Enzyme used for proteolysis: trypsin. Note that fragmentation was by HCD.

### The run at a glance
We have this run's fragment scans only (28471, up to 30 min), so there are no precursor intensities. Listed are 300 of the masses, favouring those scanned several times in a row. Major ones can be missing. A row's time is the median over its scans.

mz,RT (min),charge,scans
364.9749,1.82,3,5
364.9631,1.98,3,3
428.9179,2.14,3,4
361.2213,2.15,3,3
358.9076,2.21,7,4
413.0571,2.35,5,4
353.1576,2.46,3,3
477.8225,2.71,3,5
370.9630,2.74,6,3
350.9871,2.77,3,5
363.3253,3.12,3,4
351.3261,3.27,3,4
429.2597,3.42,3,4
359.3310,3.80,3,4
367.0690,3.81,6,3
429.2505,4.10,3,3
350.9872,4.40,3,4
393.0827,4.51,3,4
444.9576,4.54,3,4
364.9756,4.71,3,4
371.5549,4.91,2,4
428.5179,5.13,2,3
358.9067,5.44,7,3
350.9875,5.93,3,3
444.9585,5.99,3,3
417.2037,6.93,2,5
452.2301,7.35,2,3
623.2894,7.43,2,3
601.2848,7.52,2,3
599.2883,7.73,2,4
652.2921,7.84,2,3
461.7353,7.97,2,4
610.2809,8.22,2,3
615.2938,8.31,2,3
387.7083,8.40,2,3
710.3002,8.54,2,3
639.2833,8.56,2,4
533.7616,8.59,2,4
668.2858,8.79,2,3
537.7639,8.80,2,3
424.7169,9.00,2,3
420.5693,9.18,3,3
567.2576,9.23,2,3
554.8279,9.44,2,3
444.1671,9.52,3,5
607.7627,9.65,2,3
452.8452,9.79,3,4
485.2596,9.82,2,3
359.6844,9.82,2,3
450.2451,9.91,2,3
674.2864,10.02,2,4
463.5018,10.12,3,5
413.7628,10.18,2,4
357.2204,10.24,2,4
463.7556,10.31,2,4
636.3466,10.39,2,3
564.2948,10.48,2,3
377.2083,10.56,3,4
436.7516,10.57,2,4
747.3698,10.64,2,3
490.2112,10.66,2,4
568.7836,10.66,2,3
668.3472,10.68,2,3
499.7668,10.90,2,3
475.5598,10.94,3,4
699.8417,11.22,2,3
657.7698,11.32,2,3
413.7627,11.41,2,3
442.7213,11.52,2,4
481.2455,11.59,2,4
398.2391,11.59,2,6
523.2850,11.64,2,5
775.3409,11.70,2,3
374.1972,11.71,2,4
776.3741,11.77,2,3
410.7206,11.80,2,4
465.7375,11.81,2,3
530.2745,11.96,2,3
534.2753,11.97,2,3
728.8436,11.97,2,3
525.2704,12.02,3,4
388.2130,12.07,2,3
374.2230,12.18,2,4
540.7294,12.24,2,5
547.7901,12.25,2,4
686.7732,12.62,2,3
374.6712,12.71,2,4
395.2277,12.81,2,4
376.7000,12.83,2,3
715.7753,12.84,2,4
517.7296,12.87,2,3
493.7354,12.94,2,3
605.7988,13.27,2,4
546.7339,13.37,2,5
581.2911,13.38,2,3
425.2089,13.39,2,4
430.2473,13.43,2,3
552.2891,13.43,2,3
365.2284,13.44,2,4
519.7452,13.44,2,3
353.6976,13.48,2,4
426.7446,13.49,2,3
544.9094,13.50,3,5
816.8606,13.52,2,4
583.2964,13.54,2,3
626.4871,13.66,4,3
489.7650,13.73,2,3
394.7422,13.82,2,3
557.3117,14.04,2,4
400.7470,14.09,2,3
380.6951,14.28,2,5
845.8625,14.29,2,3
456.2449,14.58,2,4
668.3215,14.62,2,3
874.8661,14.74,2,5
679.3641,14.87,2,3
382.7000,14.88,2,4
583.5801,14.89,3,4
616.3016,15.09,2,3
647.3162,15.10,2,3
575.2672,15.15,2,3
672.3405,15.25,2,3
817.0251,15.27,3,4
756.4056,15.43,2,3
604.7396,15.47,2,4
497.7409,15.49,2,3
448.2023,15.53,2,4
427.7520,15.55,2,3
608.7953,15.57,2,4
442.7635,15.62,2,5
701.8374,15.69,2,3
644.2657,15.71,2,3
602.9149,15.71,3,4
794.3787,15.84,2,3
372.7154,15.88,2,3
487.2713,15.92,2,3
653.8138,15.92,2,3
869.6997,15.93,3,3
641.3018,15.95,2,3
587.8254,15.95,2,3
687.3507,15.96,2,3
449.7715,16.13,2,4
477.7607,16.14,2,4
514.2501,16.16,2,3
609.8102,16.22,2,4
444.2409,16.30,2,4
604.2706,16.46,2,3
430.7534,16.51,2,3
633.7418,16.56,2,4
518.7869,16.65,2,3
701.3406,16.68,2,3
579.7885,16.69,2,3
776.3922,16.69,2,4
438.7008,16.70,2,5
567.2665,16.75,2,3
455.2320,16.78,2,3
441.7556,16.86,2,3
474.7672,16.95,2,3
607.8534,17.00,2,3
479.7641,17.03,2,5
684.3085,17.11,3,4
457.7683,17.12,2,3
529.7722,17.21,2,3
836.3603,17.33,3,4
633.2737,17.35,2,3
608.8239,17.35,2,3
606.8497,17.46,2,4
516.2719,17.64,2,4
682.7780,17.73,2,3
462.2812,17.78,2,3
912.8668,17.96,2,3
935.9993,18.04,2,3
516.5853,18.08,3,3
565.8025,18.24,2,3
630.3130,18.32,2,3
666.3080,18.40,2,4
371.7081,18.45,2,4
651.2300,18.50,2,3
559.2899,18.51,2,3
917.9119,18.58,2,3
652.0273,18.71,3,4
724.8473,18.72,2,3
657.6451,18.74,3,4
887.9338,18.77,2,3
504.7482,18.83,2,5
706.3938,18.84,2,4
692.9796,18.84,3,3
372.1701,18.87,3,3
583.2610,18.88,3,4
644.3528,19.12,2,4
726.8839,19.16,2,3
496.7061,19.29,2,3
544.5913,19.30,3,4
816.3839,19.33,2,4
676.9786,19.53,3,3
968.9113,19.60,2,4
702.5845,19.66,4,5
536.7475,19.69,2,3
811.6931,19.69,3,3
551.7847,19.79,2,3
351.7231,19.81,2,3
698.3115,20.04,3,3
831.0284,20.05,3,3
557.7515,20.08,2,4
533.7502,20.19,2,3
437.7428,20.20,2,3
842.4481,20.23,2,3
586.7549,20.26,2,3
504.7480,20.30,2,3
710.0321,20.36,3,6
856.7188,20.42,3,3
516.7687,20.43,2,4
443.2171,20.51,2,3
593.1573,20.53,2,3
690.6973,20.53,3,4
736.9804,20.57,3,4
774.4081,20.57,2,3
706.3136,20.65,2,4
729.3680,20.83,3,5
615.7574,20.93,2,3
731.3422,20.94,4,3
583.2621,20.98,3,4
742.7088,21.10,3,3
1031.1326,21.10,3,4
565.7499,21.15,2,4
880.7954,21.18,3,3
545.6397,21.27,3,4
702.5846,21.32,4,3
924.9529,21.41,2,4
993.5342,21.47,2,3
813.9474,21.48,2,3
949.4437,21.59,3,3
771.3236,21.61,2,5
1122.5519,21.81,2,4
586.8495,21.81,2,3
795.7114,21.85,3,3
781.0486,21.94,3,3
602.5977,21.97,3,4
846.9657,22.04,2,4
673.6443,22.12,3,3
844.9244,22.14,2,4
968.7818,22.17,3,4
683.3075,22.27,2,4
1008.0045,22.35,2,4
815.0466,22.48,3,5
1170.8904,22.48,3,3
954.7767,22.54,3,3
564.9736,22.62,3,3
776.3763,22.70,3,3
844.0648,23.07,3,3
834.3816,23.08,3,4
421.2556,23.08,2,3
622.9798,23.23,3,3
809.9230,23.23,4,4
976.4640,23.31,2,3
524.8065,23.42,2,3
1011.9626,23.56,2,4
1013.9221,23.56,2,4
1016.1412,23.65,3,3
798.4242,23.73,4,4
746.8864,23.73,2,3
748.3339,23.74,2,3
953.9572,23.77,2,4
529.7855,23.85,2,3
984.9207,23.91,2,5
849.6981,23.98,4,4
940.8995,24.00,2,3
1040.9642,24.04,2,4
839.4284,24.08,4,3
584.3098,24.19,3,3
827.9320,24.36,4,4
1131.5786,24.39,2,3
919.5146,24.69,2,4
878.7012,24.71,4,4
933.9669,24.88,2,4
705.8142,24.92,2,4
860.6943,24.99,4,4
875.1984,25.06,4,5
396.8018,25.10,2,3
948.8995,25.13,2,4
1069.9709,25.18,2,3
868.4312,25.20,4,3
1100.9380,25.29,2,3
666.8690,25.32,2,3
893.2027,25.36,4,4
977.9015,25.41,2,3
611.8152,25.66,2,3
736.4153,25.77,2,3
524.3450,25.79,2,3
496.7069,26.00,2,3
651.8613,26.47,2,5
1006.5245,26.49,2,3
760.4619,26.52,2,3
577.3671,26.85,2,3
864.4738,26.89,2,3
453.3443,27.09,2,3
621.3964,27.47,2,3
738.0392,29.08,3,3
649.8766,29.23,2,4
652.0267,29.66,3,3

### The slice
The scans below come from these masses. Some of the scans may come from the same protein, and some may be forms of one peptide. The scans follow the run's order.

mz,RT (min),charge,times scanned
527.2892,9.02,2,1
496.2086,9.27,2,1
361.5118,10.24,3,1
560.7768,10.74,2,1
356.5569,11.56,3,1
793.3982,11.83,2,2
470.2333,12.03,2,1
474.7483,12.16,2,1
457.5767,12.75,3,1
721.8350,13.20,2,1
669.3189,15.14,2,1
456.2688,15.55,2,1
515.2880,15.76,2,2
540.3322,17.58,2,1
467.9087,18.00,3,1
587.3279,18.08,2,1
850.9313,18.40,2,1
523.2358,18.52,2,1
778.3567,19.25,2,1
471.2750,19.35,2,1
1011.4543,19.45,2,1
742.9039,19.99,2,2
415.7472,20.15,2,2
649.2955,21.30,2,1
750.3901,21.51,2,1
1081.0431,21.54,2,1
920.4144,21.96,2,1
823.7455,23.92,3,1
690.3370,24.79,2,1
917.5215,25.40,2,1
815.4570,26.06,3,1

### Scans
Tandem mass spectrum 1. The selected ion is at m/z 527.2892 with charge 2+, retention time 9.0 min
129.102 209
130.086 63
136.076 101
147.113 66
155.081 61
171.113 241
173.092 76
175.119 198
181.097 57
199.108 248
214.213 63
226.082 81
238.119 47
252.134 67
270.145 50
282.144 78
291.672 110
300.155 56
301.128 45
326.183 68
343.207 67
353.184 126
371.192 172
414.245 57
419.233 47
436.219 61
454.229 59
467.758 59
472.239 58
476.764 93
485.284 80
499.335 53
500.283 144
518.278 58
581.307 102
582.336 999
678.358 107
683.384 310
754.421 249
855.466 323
Fragment annotation:
175.119  y1
343.207  y3
414.245  y4
485.284  y5
582.336  y6
291.672  y6 2+
683.384  y7
754.421  y8
855.466  y9
476.764  y10 2+
199.108  b2
300.155  b3
371.192  b4
472.239  b5
326.183  y3-NH3
419.233  y9-H2O 2+
467.758  y10-H2O 2+
181.097  b2-H2O
282.144  b3-H2O
353.184  b4-H2O
454.229  b5-H2O
171.113  a2
518.278  precursor-H2O 2+
155.081  internal-TA-H2O
173.092  internal-TA
252.134  internal-PTA-H2O
270.145  internal-PTA
Peptide: TPTATPAAPAR
Estimated probability: 0.99

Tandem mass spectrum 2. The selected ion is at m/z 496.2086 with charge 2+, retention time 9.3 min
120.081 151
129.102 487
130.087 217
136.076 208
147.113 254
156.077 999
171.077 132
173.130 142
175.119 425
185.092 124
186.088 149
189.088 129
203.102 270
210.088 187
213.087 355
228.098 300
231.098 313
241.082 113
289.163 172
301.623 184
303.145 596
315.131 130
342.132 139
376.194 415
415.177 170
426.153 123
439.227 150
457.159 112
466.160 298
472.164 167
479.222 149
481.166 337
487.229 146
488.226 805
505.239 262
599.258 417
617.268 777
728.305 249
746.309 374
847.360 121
Fragment annotation:
156.077  y1
303.145  y2
488.226  y4
617.268  y5
746.309  y6
847.360  y7
599.258  y5-H2O
728.305  y6-H2O
415.177  y7-H2O 2+
228.098  b3-H2O
171.077  internal-ST-H2O
186.088  internal-GQ
189.088  internal-ST
203.102  internal-TE-CO
213.087  internal-TE-H2O
231.098  internal-TE
315.131  internal-EGQ
120.081  Imm-F
Peptide: GSTEEGQFH
Estimated probability: 0.99

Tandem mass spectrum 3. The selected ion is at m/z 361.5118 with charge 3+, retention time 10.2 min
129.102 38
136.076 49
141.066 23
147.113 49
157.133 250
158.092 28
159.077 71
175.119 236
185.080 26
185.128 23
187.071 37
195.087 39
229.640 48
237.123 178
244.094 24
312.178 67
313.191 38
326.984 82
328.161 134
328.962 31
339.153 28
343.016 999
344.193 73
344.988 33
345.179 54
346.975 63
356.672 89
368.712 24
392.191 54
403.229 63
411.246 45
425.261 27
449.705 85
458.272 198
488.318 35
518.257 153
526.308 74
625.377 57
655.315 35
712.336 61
Fragment annotation:
175.119  y1
403.229  y3
518.257  y4
655.315  y5
328.161  y5 2+
712.336  y6
356.672  y6 2+
392.191  y7 2+
449.705  y8 2+
185.128  b2
158.092  y1-NH3
157.133  a2
244.094  internal-DAG
Peptide: AIDAGHDLDR
Estimated probability: 0.99

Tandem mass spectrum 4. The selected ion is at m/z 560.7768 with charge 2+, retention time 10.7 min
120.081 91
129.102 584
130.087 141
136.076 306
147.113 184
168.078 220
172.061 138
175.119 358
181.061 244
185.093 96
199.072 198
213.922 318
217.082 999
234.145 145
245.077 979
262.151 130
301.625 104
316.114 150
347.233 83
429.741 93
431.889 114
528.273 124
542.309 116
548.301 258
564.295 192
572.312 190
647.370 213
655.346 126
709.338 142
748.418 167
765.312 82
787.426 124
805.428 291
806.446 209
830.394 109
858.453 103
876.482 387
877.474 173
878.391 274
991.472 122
Fragment annotation:
147.113  y1
234.145  y2
347.233  y3
548.301  y5
647.370  y6
748.418  y7
805.428  y8
876.482  y9
245.077  b2
316.114  b3
129.102  y1-H2O
130.087  y1-NH3
787.426  y8-H2O
858.453  y9-H2O
429.741  y9-H2O 2+
217.082  a2
Peptide: DEAGTVSNISK
Estimated probability: 0.99

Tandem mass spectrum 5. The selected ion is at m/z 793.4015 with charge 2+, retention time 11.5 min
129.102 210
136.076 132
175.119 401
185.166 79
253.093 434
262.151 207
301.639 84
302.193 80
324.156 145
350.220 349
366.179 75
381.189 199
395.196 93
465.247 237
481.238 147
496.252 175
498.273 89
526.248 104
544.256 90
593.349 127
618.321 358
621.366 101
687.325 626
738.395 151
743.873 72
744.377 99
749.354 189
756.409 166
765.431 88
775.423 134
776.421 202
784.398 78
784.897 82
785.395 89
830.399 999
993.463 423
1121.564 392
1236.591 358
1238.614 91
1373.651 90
Fragment annotation: none made
Peptide: no peptide assigned

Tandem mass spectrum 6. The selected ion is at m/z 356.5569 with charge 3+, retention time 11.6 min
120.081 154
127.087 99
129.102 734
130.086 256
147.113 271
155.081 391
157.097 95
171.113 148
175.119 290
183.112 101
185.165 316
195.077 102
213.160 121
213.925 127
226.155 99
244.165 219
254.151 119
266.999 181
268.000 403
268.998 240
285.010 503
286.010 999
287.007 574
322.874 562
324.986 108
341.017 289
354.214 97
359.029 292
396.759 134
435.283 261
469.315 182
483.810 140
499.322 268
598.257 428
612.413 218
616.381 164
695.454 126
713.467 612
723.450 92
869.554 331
Fragment annotation:
147.113  y1
612.413  y5
713.467  y6
869.554  y8
435.283  y8 2+
483.810  y9 2+
322.874  y9 3+
129.102  y1-H2O
130.086  y1-NH3
695.454  y6-H2O
171.113  a2
254.151  internal-PGV
Peptide: TPGVTVRPIK
Estimated probability: 0.95

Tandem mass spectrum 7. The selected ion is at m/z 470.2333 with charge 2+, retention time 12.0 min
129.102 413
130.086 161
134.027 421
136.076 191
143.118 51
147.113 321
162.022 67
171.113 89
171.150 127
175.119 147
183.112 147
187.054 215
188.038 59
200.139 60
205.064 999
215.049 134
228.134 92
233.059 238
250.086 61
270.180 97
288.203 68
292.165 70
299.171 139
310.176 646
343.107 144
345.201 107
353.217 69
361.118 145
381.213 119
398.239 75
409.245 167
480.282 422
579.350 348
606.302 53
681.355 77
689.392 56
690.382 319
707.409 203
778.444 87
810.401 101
Fragment annotation:
147.113  y1
310.176  y2
409.245  y3
480.282  y4
579.350  y5
707.409  y6
778.444  y7
233.059  b2
361.118  b3
129.102  y1-H2O
130.086  y1-NH3
292.165  y2-H2O
690.382  y6-NH3
381.213  y7-NH3 2+
215.049  b2-H2O
343.107  b3-H2O
134.027  a1
205.064  a2
143.118  internal-VA-CO
171.113  internal-VA
200.139  internal-QV-CO
228.134  internal-QV
270.180  internal-VAV
299.171  internal-AQV
398.239  internal-QVAV
136.076  Imm-Y
Peptide: C[+58.0055]AQVAVYK
Estimated probability: 0.90

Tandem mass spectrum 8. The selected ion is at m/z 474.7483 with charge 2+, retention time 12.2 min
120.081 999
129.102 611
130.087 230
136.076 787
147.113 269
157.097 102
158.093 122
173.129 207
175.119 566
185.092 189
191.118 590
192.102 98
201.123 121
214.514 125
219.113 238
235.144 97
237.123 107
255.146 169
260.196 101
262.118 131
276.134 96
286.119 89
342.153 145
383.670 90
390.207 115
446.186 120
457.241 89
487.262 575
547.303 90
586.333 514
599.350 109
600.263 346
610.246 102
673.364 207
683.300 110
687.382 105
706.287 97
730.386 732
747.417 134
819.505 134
Fragment annotation:
175.119  y1
487.262  y5
586.333  y6
673.364  y7
730.386  y8
219.113  b2
276.134  b3
158.093  y1-NH3
255.146  y2-NH3
191.118  a2
129.102  internal-VG-CO
157.097  internal-VG
120.081  Imm-F
Peptide: AFGSVGGTPR
Estimated probability: 0.99

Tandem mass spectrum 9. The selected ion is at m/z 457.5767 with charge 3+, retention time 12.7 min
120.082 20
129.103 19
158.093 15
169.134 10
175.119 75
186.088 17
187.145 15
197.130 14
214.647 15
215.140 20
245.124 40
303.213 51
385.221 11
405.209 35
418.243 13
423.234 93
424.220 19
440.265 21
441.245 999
Fragment annotation:
175.119  y1
303.213  y2
418.243  y3
186.088  b2
158.093  a2
120.082  Imm-F
Peptide: ANLHQFEIDKR
Estimated probability: 0.90

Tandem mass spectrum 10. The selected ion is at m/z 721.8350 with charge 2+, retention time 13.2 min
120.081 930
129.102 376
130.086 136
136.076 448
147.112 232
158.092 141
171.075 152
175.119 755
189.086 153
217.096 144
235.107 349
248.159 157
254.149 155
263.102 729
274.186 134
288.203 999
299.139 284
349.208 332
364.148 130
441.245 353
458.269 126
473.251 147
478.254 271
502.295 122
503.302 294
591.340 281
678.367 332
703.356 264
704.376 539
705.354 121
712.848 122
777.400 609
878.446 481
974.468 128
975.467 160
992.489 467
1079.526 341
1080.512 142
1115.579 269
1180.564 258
Fragment annotation:
147.112  y1
248.159  y2
349.208  y3
478.254  y4
591.340  y5
777.400  y7
878.446  y8
992.489  y9
1079.526  y10
1180.564  y11
263.102  b2
364.148  b3
129.102  y1-H2O
130.086  y1-NH3
703.356  y6-NH3
974.468  y9-H2O
975.467  y9-NH3
235.107  a2
171.075  internal-TS-H2O
189.086  internal-TS
120.081  Imm-F
Peptide: FDTSNTGELETTK
Estimated probability: 0.99

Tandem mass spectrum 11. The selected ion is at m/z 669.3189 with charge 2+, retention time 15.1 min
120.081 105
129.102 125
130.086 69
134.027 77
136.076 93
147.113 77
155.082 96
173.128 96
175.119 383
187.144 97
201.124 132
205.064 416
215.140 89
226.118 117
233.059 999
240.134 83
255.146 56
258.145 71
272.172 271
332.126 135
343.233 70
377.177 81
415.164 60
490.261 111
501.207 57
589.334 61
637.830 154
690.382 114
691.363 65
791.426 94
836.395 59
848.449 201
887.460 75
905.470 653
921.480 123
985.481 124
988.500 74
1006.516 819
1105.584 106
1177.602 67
Fragment annotation:
175.119  y1
377.177  y3
490.261  y4
589.334  y5
690.382  y6
791.426  y7
848.449  y8
905.470  y9
1006.516  y10
1105.584  y11
233.059  b2
332.126  b3
887.460  y9-H2O
988.500  y10-H2O
415.164  b4-H2O
134.027  a1
205.064  a2
173.128  internal-VT-CO
201.124  internal-VT
240.134  internal-VTG-H2O
258.145  internal-VTG
Peptide: C[+58.0055]AVTGGTTVLSDR
Estimated probability: 0.90

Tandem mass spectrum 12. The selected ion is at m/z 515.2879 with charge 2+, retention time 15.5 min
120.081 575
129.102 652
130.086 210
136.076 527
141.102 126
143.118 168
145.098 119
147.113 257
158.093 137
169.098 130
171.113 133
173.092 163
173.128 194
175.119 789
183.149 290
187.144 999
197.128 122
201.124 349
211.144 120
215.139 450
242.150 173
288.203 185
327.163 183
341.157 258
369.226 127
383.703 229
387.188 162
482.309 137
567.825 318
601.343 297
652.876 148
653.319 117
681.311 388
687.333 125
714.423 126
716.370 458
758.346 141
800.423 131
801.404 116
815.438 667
Fragment annotation:
175.119  y1
601.343  y5
716.370  y6
815.438  y7
215.139  b2
158.093  y1-NH3
197.128  b2-H2O
187.144  a2
Peptide: TLVDLQNAR
Estimated probability: 0.99

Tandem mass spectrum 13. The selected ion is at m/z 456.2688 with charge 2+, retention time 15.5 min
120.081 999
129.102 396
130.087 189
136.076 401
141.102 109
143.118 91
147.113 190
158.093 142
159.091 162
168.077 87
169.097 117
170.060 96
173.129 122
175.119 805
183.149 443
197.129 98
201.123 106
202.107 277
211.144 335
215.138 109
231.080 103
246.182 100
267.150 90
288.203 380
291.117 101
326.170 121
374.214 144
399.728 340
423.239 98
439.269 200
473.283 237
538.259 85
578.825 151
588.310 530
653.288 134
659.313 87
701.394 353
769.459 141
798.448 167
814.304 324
Fragment annotation:
175.119  y1
374.214  y4
473.283  y5
588.310  y6
701.394  y7
798.448  y8
399.728  y8 2+
211.144  b2
158.093  y1-NH3
183.149  a2
326.170  internal-PLD
Peptide: IPLDVAAGR
Estimated probability: 0.99

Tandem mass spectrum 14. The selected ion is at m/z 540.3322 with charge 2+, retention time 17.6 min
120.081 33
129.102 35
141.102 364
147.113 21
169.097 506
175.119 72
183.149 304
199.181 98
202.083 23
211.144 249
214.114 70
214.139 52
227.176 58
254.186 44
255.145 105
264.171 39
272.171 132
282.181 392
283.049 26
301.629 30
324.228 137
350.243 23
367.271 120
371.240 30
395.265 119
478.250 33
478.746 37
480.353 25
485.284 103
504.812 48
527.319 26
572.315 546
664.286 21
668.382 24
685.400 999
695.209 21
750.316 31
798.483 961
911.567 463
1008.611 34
Fragment annotation:
175.119  y1
272.171  y2
371.240  y3
485.284  y4
572.315  y5
685.400  y6
798.483  y7
911.567  y8
1008.611  y9
504.812  y9 2+
169.097  b2
282.181  b3
395.265  b4
255.145  y2-NH3
264.171  b3-H2O
141.102  a2
254.186  a3
367.271  a4
183.149  internal-PI-CO
199.181  internal-II-CO
202.083  internal-SN
211.144  internal-PI
227.176  internal-II
324.228  internal-PII
Peptide: APIIISNVPR
Estimated probability: 0.99

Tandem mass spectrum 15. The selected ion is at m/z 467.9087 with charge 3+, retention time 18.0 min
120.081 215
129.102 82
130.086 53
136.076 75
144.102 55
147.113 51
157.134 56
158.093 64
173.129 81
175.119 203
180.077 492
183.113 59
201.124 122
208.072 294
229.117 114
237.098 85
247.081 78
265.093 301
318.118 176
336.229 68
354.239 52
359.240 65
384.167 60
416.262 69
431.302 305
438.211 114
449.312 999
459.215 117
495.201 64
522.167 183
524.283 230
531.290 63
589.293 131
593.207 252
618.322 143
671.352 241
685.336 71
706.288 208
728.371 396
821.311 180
Fragment annotation:
175.119  y1
359.240  y3
531.290  y5
618.322  y6
229.117  b2
685.336  b6
158.093  y1-NH3
201.124  a2
120.081  Imm-F
Peptide: DLHTAFVSGDIAR
Estimated probability: 0.99

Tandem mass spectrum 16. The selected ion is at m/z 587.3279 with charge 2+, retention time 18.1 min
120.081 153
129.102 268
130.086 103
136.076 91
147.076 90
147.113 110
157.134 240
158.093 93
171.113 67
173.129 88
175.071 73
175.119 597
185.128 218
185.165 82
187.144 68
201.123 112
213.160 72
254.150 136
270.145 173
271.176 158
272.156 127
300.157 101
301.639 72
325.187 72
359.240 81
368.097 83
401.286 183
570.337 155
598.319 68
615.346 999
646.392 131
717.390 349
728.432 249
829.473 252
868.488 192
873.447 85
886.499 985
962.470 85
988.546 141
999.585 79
Fragment annotation:
175.119  y1
615.346  y5
728.432  y6
829.473  y7
886.499  y8
999.585  y9
175.071  b2
158.093  y1-NH3
598.319  y5-NH3
868.488  y8-H2O
270.145  b3-H2O
147.076  a2
171.113  internal-IG
173.129  internal-SI-CO
201.123  internal-SI
Peptide: SSIGTLPLTER
Estimated probability: 0.99

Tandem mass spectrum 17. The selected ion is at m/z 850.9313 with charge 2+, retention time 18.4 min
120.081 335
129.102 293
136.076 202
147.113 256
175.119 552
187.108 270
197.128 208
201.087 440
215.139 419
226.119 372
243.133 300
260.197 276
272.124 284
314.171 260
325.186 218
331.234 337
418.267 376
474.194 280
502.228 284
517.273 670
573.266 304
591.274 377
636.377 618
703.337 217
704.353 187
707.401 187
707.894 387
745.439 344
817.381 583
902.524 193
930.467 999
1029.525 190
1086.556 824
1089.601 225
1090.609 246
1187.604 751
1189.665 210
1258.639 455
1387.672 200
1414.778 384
Fragment annotation:
175.119  y1
517.273  y5
703.337  y7
817.381  y8
930.467  y9
1029.525  y10
1086.556  y11
1187.604  y12
1258.639  y13
1387.672  y14
243.133  b2
314.171  b3
215.139  a2
201.087  internal-AE
272.124  internal-AEA
Peptide: ELAEATGVLNADGVADR
Estimated probability: 0.99

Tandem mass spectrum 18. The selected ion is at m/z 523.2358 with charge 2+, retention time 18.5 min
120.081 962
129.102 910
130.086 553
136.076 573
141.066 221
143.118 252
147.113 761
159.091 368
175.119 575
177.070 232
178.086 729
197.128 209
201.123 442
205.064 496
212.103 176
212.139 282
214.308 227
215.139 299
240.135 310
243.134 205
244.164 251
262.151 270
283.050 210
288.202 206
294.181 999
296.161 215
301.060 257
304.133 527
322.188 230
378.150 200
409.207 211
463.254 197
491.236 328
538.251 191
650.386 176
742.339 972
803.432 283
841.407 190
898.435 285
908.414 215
Fragment annotation:
147.113  y1
294.181  y2
409.207  y3
538.251  y4
742.339  y6
841.407  y7
898.435  y8
205.064  b2
304.133  b3
129.102  y1-H2O
130.086  y1-NH3
141.066  b2-CH4SO
240.135  b3-CH4SO
177.070  a2
491.236  precursor-CH4SO 2+
120.081  Imm-F
Peptide: M(ox)GVGFEDFK
Estimated probability: 0.99

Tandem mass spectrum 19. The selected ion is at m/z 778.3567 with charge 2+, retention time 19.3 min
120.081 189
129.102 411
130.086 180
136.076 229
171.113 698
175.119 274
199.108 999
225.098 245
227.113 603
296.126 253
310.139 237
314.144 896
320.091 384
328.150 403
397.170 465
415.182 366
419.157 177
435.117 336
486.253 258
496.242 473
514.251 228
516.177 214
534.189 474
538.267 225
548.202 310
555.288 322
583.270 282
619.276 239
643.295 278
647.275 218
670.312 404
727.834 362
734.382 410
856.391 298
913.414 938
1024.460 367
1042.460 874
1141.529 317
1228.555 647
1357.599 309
Fragment annotation:
227.113  y2
314.144  y3
555.288  y5
670.312  y6
856.391  y7
913.414  y8
1042.460  y9
1141.529  y10
1228.555  y11
1357.599  y12
727.834  y13 2+
199.108  b2
328.150  b3
415.182  b4
514.251  b5
643.295  b6
538.267  y5-NH3
1024.460  y9-H2O
310.139  b3-H2O
397.170  b4-H2O
496.242  b5-H2O
171.113  a2
486.253  a5
225.098  internal-SH
Peptide: TPESVEGWDQISHA
Estimated probability: 0.99

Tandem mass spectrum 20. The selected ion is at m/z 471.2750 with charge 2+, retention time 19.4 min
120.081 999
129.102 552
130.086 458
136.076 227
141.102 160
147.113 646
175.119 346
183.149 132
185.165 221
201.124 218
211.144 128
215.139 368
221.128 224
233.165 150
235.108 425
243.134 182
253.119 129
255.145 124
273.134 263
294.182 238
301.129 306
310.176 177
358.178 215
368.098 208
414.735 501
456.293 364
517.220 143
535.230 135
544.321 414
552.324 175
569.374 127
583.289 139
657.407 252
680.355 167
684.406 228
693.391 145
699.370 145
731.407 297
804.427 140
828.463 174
Fragment annotation:
147.113  y1
731.407  y6
828.463  y7
414.735  y7 2+
211.144  b2
129.102  y1-H2O
130.086  y1-NH3
183.149  a2
583.289  internal-PAEWV
Peptide: LPAEWVVK
Estimated probability: 0.55

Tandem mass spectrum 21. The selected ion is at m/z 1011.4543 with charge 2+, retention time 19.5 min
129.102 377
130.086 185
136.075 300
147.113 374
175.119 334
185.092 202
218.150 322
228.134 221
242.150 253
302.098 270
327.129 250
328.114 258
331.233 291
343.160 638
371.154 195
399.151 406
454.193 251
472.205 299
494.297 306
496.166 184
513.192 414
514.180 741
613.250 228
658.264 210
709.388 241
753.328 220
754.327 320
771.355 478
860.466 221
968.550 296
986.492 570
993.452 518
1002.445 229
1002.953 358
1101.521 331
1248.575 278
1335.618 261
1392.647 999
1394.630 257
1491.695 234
Fragment annotation:
147.113  y1
218.150  y2
331.233  y3
494.297  y4
709.388  y7
986.492  y10
1101.521  y11
1335.618  y13
1392.647  y14
129.102  y1-H2O
130.086  y1-NH3
327.129  b3-H2O
328.114  b3-NH3
399.151  b4-NH3
513.192  b5-H2O
514.180  b5-NH3
613.250  b6-NH3
1002.445  precursor-H2O 2+
1002.953  precursor-NH3 2+
302.098  internal-DAD
343.160  internal-ADVG
136.075  Imm-Y
Peptide: QTDADVGSFDGGYGSAYLAK
Estimated probability: 0.99

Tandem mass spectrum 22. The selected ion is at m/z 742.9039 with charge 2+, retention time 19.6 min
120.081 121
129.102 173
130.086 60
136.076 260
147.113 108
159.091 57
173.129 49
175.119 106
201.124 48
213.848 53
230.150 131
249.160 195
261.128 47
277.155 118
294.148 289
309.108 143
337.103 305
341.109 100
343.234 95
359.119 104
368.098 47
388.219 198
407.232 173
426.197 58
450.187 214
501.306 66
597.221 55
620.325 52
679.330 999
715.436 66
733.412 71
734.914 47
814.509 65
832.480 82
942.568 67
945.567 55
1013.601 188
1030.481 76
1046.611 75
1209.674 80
Fragment annotation:
147.113  y1
388.219  y4
501.306  y5
715.436  y7
814.509  y8
942.568  y9
1013.601  y10
359.119  b3
129.102  y1-H2O
130.086  y1-NH3
341.109  b3-H2O
Peptide: EDNIAQVTLIGPSK
Estimated probability: 0.99

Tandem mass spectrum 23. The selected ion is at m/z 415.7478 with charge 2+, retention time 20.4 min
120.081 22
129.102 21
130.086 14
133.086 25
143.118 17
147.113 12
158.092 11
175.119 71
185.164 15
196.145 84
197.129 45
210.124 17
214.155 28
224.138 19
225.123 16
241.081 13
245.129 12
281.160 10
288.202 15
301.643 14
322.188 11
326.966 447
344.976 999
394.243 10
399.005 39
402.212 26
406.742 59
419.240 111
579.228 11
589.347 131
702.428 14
Fragment annotation:
175.119  y1
322.188  y2
419.240  y3
589.347  y5
702.428  y6
158.092  y1-NH3
402.212  y3-NH3
224.138  b2-H2O
225.123  b2-NH3
281.160  b3-H2O
394.243  b4-H2O
214.155  a2
406.742  precursor-H2O 2+
120.081  Imm-F
Peptide: QLGLPFR
Estimated probability: 0.99

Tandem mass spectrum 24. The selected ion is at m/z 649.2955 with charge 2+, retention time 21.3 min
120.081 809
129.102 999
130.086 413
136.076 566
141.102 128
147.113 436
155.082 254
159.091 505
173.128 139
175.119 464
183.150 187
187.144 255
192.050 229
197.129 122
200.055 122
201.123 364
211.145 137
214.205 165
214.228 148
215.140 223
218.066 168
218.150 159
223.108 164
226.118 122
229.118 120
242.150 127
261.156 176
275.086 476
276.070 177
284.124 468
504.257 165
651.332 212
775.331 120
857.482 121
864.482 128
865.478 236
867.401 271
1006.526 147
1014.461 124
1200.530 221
Fragment annotation:
147.113  y1
261.156  y2
504.257  y4
651.332  y5
867.401  y7
1014.461  y8
1200.530  y10
155.082  b2
284.124  b3
129.102  y1-H2O
130.086  y1-NH3
120.081  Imm-F
159.091  Imm-W
Peptide: PGEFSEFGWNK
Estimated probability: 0.99

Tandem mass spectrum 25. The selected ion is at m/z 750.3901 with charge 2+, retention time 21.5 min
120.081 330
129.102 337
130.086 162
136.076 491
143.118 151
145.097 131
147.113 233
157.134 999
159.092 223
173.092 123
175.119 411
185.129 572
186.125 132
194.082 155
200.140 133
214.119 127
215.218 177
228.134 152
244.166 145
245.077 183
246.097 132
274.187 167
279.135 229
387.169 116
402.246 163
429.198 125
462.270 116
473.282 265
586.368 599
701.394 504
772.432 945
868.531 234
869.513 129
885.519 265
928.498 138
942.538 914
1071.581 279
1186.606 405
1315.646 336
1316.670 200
Fragment annotation:
175.119  y1
274.187  y2
402.246  y3
473.282  y4
586.368  y5
701.394  y6
772.432  y7
885.519  y8
942.538  y9
1071.581  y10
1186.606  y11
1315.646  y12
185.129  b2
429.198  b4
157.134  a2
200.140  internal-QV-CO
228.134  internal-QV
245.077  internal-ED
Peptide: AIEDEGLADLAQVR
Estimated probability: 0.99

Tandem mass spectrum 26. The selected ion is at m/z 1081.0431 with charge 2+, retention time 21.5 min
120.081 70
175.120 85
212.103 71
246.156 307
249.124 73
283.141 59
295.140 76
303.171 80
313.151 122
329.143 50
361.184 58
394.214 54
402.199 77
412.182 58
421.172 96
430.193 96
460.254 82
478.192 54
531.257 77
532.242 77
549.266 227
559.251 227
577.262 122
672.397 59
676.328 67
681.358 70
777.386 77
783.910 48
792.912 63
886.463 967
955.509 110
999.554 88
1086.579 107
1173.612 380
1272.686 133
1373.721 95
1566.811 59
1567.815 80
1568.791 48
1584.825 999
Fragment annotation:
175.120  y1
246.156  y2
361.184  y3
460.254  y4
676.328  y6
886.463  y8
999.554  y9
1086.579  y10
1173.612  y11
1272.686  y12
1373.721  y13
1584.825  y15
792.912  y15 2+
249.124  b2
421.172  b4
478.192  b5
577.262  b6
1566.811  y15-H2O
783.910  y15-H2O 2+
559.251  b6-H2O
1568.791  b16-H2O
549.266  a6
212.103  internal-PN
295.140  internal-PNT-H2O
313.151  internal-PNT
329.143  internal-GDGV
402.199  internal-NTVS
120.081  Imm-F
1567.815  y15-H2O M+1
Peptide: FTGDGVPNTVSSIPLTDVDAR
Estimated probability: 0.99

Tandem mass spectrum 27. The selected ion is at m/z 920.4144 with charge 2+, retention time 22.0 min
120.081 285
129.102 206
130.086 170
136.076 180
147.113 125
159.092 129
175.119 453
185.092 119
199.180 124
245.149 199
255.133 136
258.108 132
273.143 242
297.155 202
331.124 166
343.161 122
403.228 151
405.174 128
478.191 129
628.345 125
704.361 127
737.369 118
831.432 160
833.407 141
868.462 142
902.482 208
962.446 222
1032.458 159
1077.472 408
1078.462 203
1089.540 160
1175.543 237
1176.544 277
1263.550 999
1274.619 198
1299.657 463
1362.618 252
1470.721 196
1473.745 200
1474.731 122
Fragment annotation:
175.119  y1
704.361  y6
833.407  y7
962.446  y8
1077.472  y9
1263.550  y10
1362.618  y11
331.124  b4
478.191  b5
120.081  Imm-F
159.092  Imm-W
Peptide: ASGDFVWDEEESEALR
Estimated probability: 0.90

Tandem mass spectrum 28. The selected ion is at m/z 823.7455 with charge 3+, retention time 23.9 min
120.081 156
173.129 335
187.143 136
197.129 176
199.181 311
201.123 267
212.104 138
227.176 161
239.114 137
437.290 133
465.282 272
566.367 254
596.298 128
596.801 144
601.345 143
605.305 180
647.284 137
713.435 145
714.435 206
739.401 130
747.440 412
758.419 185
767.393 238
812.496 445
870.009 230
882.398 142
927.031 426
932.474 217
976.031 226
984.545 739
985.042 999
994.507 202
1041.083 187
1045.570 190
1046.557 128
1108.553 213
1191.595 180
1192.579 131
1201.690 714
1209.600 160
Fragment annotation:
647.284  y5
1191.595  b13-NH3
Peptide: GDPVIVQNTAGGVLSGADGLGDWNR picked at isotope +1
Estimated probability: 0.20
Other possibilities: LVMMFEGKANESSPKPAGPPPER - 0.10; GDPVIVQN(deam)TAGGVLSGADGLGDWNR - 0.05

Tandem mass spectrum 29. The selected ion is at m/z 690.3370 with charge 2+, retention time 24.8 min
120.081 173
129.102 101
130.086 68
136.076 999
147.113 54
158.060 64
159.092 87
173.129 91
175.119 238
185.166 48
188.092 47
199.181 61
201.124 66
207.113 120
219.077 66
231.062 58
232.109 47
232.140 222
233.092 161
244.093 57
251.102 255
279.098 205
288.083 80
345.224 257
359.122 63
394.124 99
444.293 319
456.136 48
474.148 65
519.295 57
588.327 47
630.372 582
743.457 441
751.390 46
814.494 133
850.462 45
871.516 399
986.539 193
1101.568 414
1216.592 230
Fragment annotation:
175.119  y1
232.140  y2
345.224  y3
444.293  y4
630.372  y5
743.457  y6
814.494  y7
871.516  y8
986.539  y9
1101.568  y10
1216.592  y11
279.098  b2
394.124  b3
251.102  a2
231.062  internal-DD
244.093  internal-DGA
288.083  internal-DDG
359.122  internal-DDGA
136.076  Imm-Y
159.092  Imm-W
Peptide: YDDDGALWVLGR
Estimated probability: 0.99

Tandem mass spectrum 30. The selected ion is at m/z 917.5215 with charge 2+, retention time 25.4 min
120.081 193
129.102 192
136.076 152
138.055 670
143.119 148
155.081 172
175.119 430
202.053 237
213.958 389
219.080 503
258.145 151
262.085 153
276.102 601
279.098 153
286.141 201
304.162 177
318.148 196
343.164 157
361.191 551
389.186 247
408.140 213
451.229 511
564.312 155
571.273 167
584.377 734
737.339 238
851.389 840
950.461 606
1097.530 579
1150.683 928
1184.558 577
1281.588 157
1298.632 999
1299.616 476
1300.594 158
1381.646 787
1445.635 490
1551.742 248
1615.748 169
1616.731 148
Fragment annotation:
584.377  y5
1150.683  y10
286.141  b3
343.164  b4
571.273  b6
129.102  y1-H2O
258.145  a3
Peptide: GDLGVELPLEQVPLVQK
Estimated probability: 0.90

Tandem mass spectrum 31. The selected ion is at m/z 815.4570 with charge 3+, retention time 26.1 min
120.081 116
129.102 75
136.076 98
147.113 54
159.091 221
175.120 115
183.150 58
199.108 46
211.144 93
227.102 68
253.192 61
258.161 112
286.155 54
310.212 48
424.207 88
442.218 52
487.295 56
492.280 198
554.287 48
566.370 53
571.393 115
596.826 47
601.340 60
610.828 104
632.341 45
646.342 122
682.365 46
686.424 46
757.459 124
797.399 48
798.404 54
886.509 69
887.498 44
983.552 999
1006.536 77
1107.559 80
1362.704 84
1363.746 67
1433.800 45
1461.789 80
Fragment annotation:
175.120  y1
571.393  y5
686.424  y6
757.459  y7
886.509  y8
983.552  y9
492.280  y9 2+
286.155  b2
1107.559  b10
554.287  b10 2+
610.828  b11 2+
646.342  b12 2+
1362.704  b13
1461.789  b14
258.161  a2
1433.800  a14
199.108  internal-PE-CO
227.102  internal-PE
159.091  Imm-W
Peptide: WVDGPDRPALLAAVPEADAILVR
Estimated probability: 0.90

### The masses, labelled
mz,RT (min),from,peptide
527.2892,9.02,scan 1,TPTATPAAPAR
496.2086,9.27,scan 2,GSTEEGQFH
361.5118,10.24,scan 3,AIDAGHDLDR
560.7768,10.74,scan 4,DEAGTVSNISK
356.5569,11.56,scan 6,TPGVTVRPIK
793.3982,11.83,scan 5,no label
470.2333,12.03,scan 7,C[+58.0055]AQVAVYK
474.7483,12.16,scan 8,AFGSVGGTPR
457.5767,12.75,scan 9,ANLHQFEIDKR
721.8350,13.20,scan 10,FDTSNTGELETTK
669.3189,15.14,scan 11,C[+58.0055]AVTGGTTVLSDR
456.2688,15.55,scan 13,IPLDVAAGR
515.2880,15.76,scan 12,TLVDLQNAR
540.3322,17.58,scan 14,APIIISNVPR
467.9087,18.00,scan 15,DLHTAFVSGDIAR
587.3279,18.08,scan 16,SSIGTLPLTER
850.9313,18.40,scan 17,ELAEATGVLNADGVADR
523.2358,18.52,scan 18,M(ox)GVGFEDFK
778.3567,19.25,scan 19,TPESVEGWDQISHA
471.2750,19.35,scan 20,LPAEWVVK (uncertain)
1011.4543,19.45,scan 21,QTDADVGSFDGGYGSAYLAK
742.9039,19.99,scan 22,EDNIAQVTLIGPSK
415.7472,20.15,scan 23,QLGLPFR
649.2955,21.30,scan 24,PGEFSEFGWNK
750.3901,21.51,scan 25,AIEDEGLADLAQVR
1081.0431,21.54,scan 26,FTGDGVPNTVSSIPLTDVDAR
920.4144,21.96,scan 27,ASGDFVWDEEESEALR
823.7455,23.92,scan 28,GDPVIVQNTAGGVLSGADGLGDWNR picked at isotope +1 (only a guess)
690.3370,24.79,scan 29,YDDDGALWVLGR
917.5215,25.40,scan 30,GDLGVELPLEQVPLVQK
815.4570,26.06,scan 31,WVDGPDRPALLAAVPEADAILVR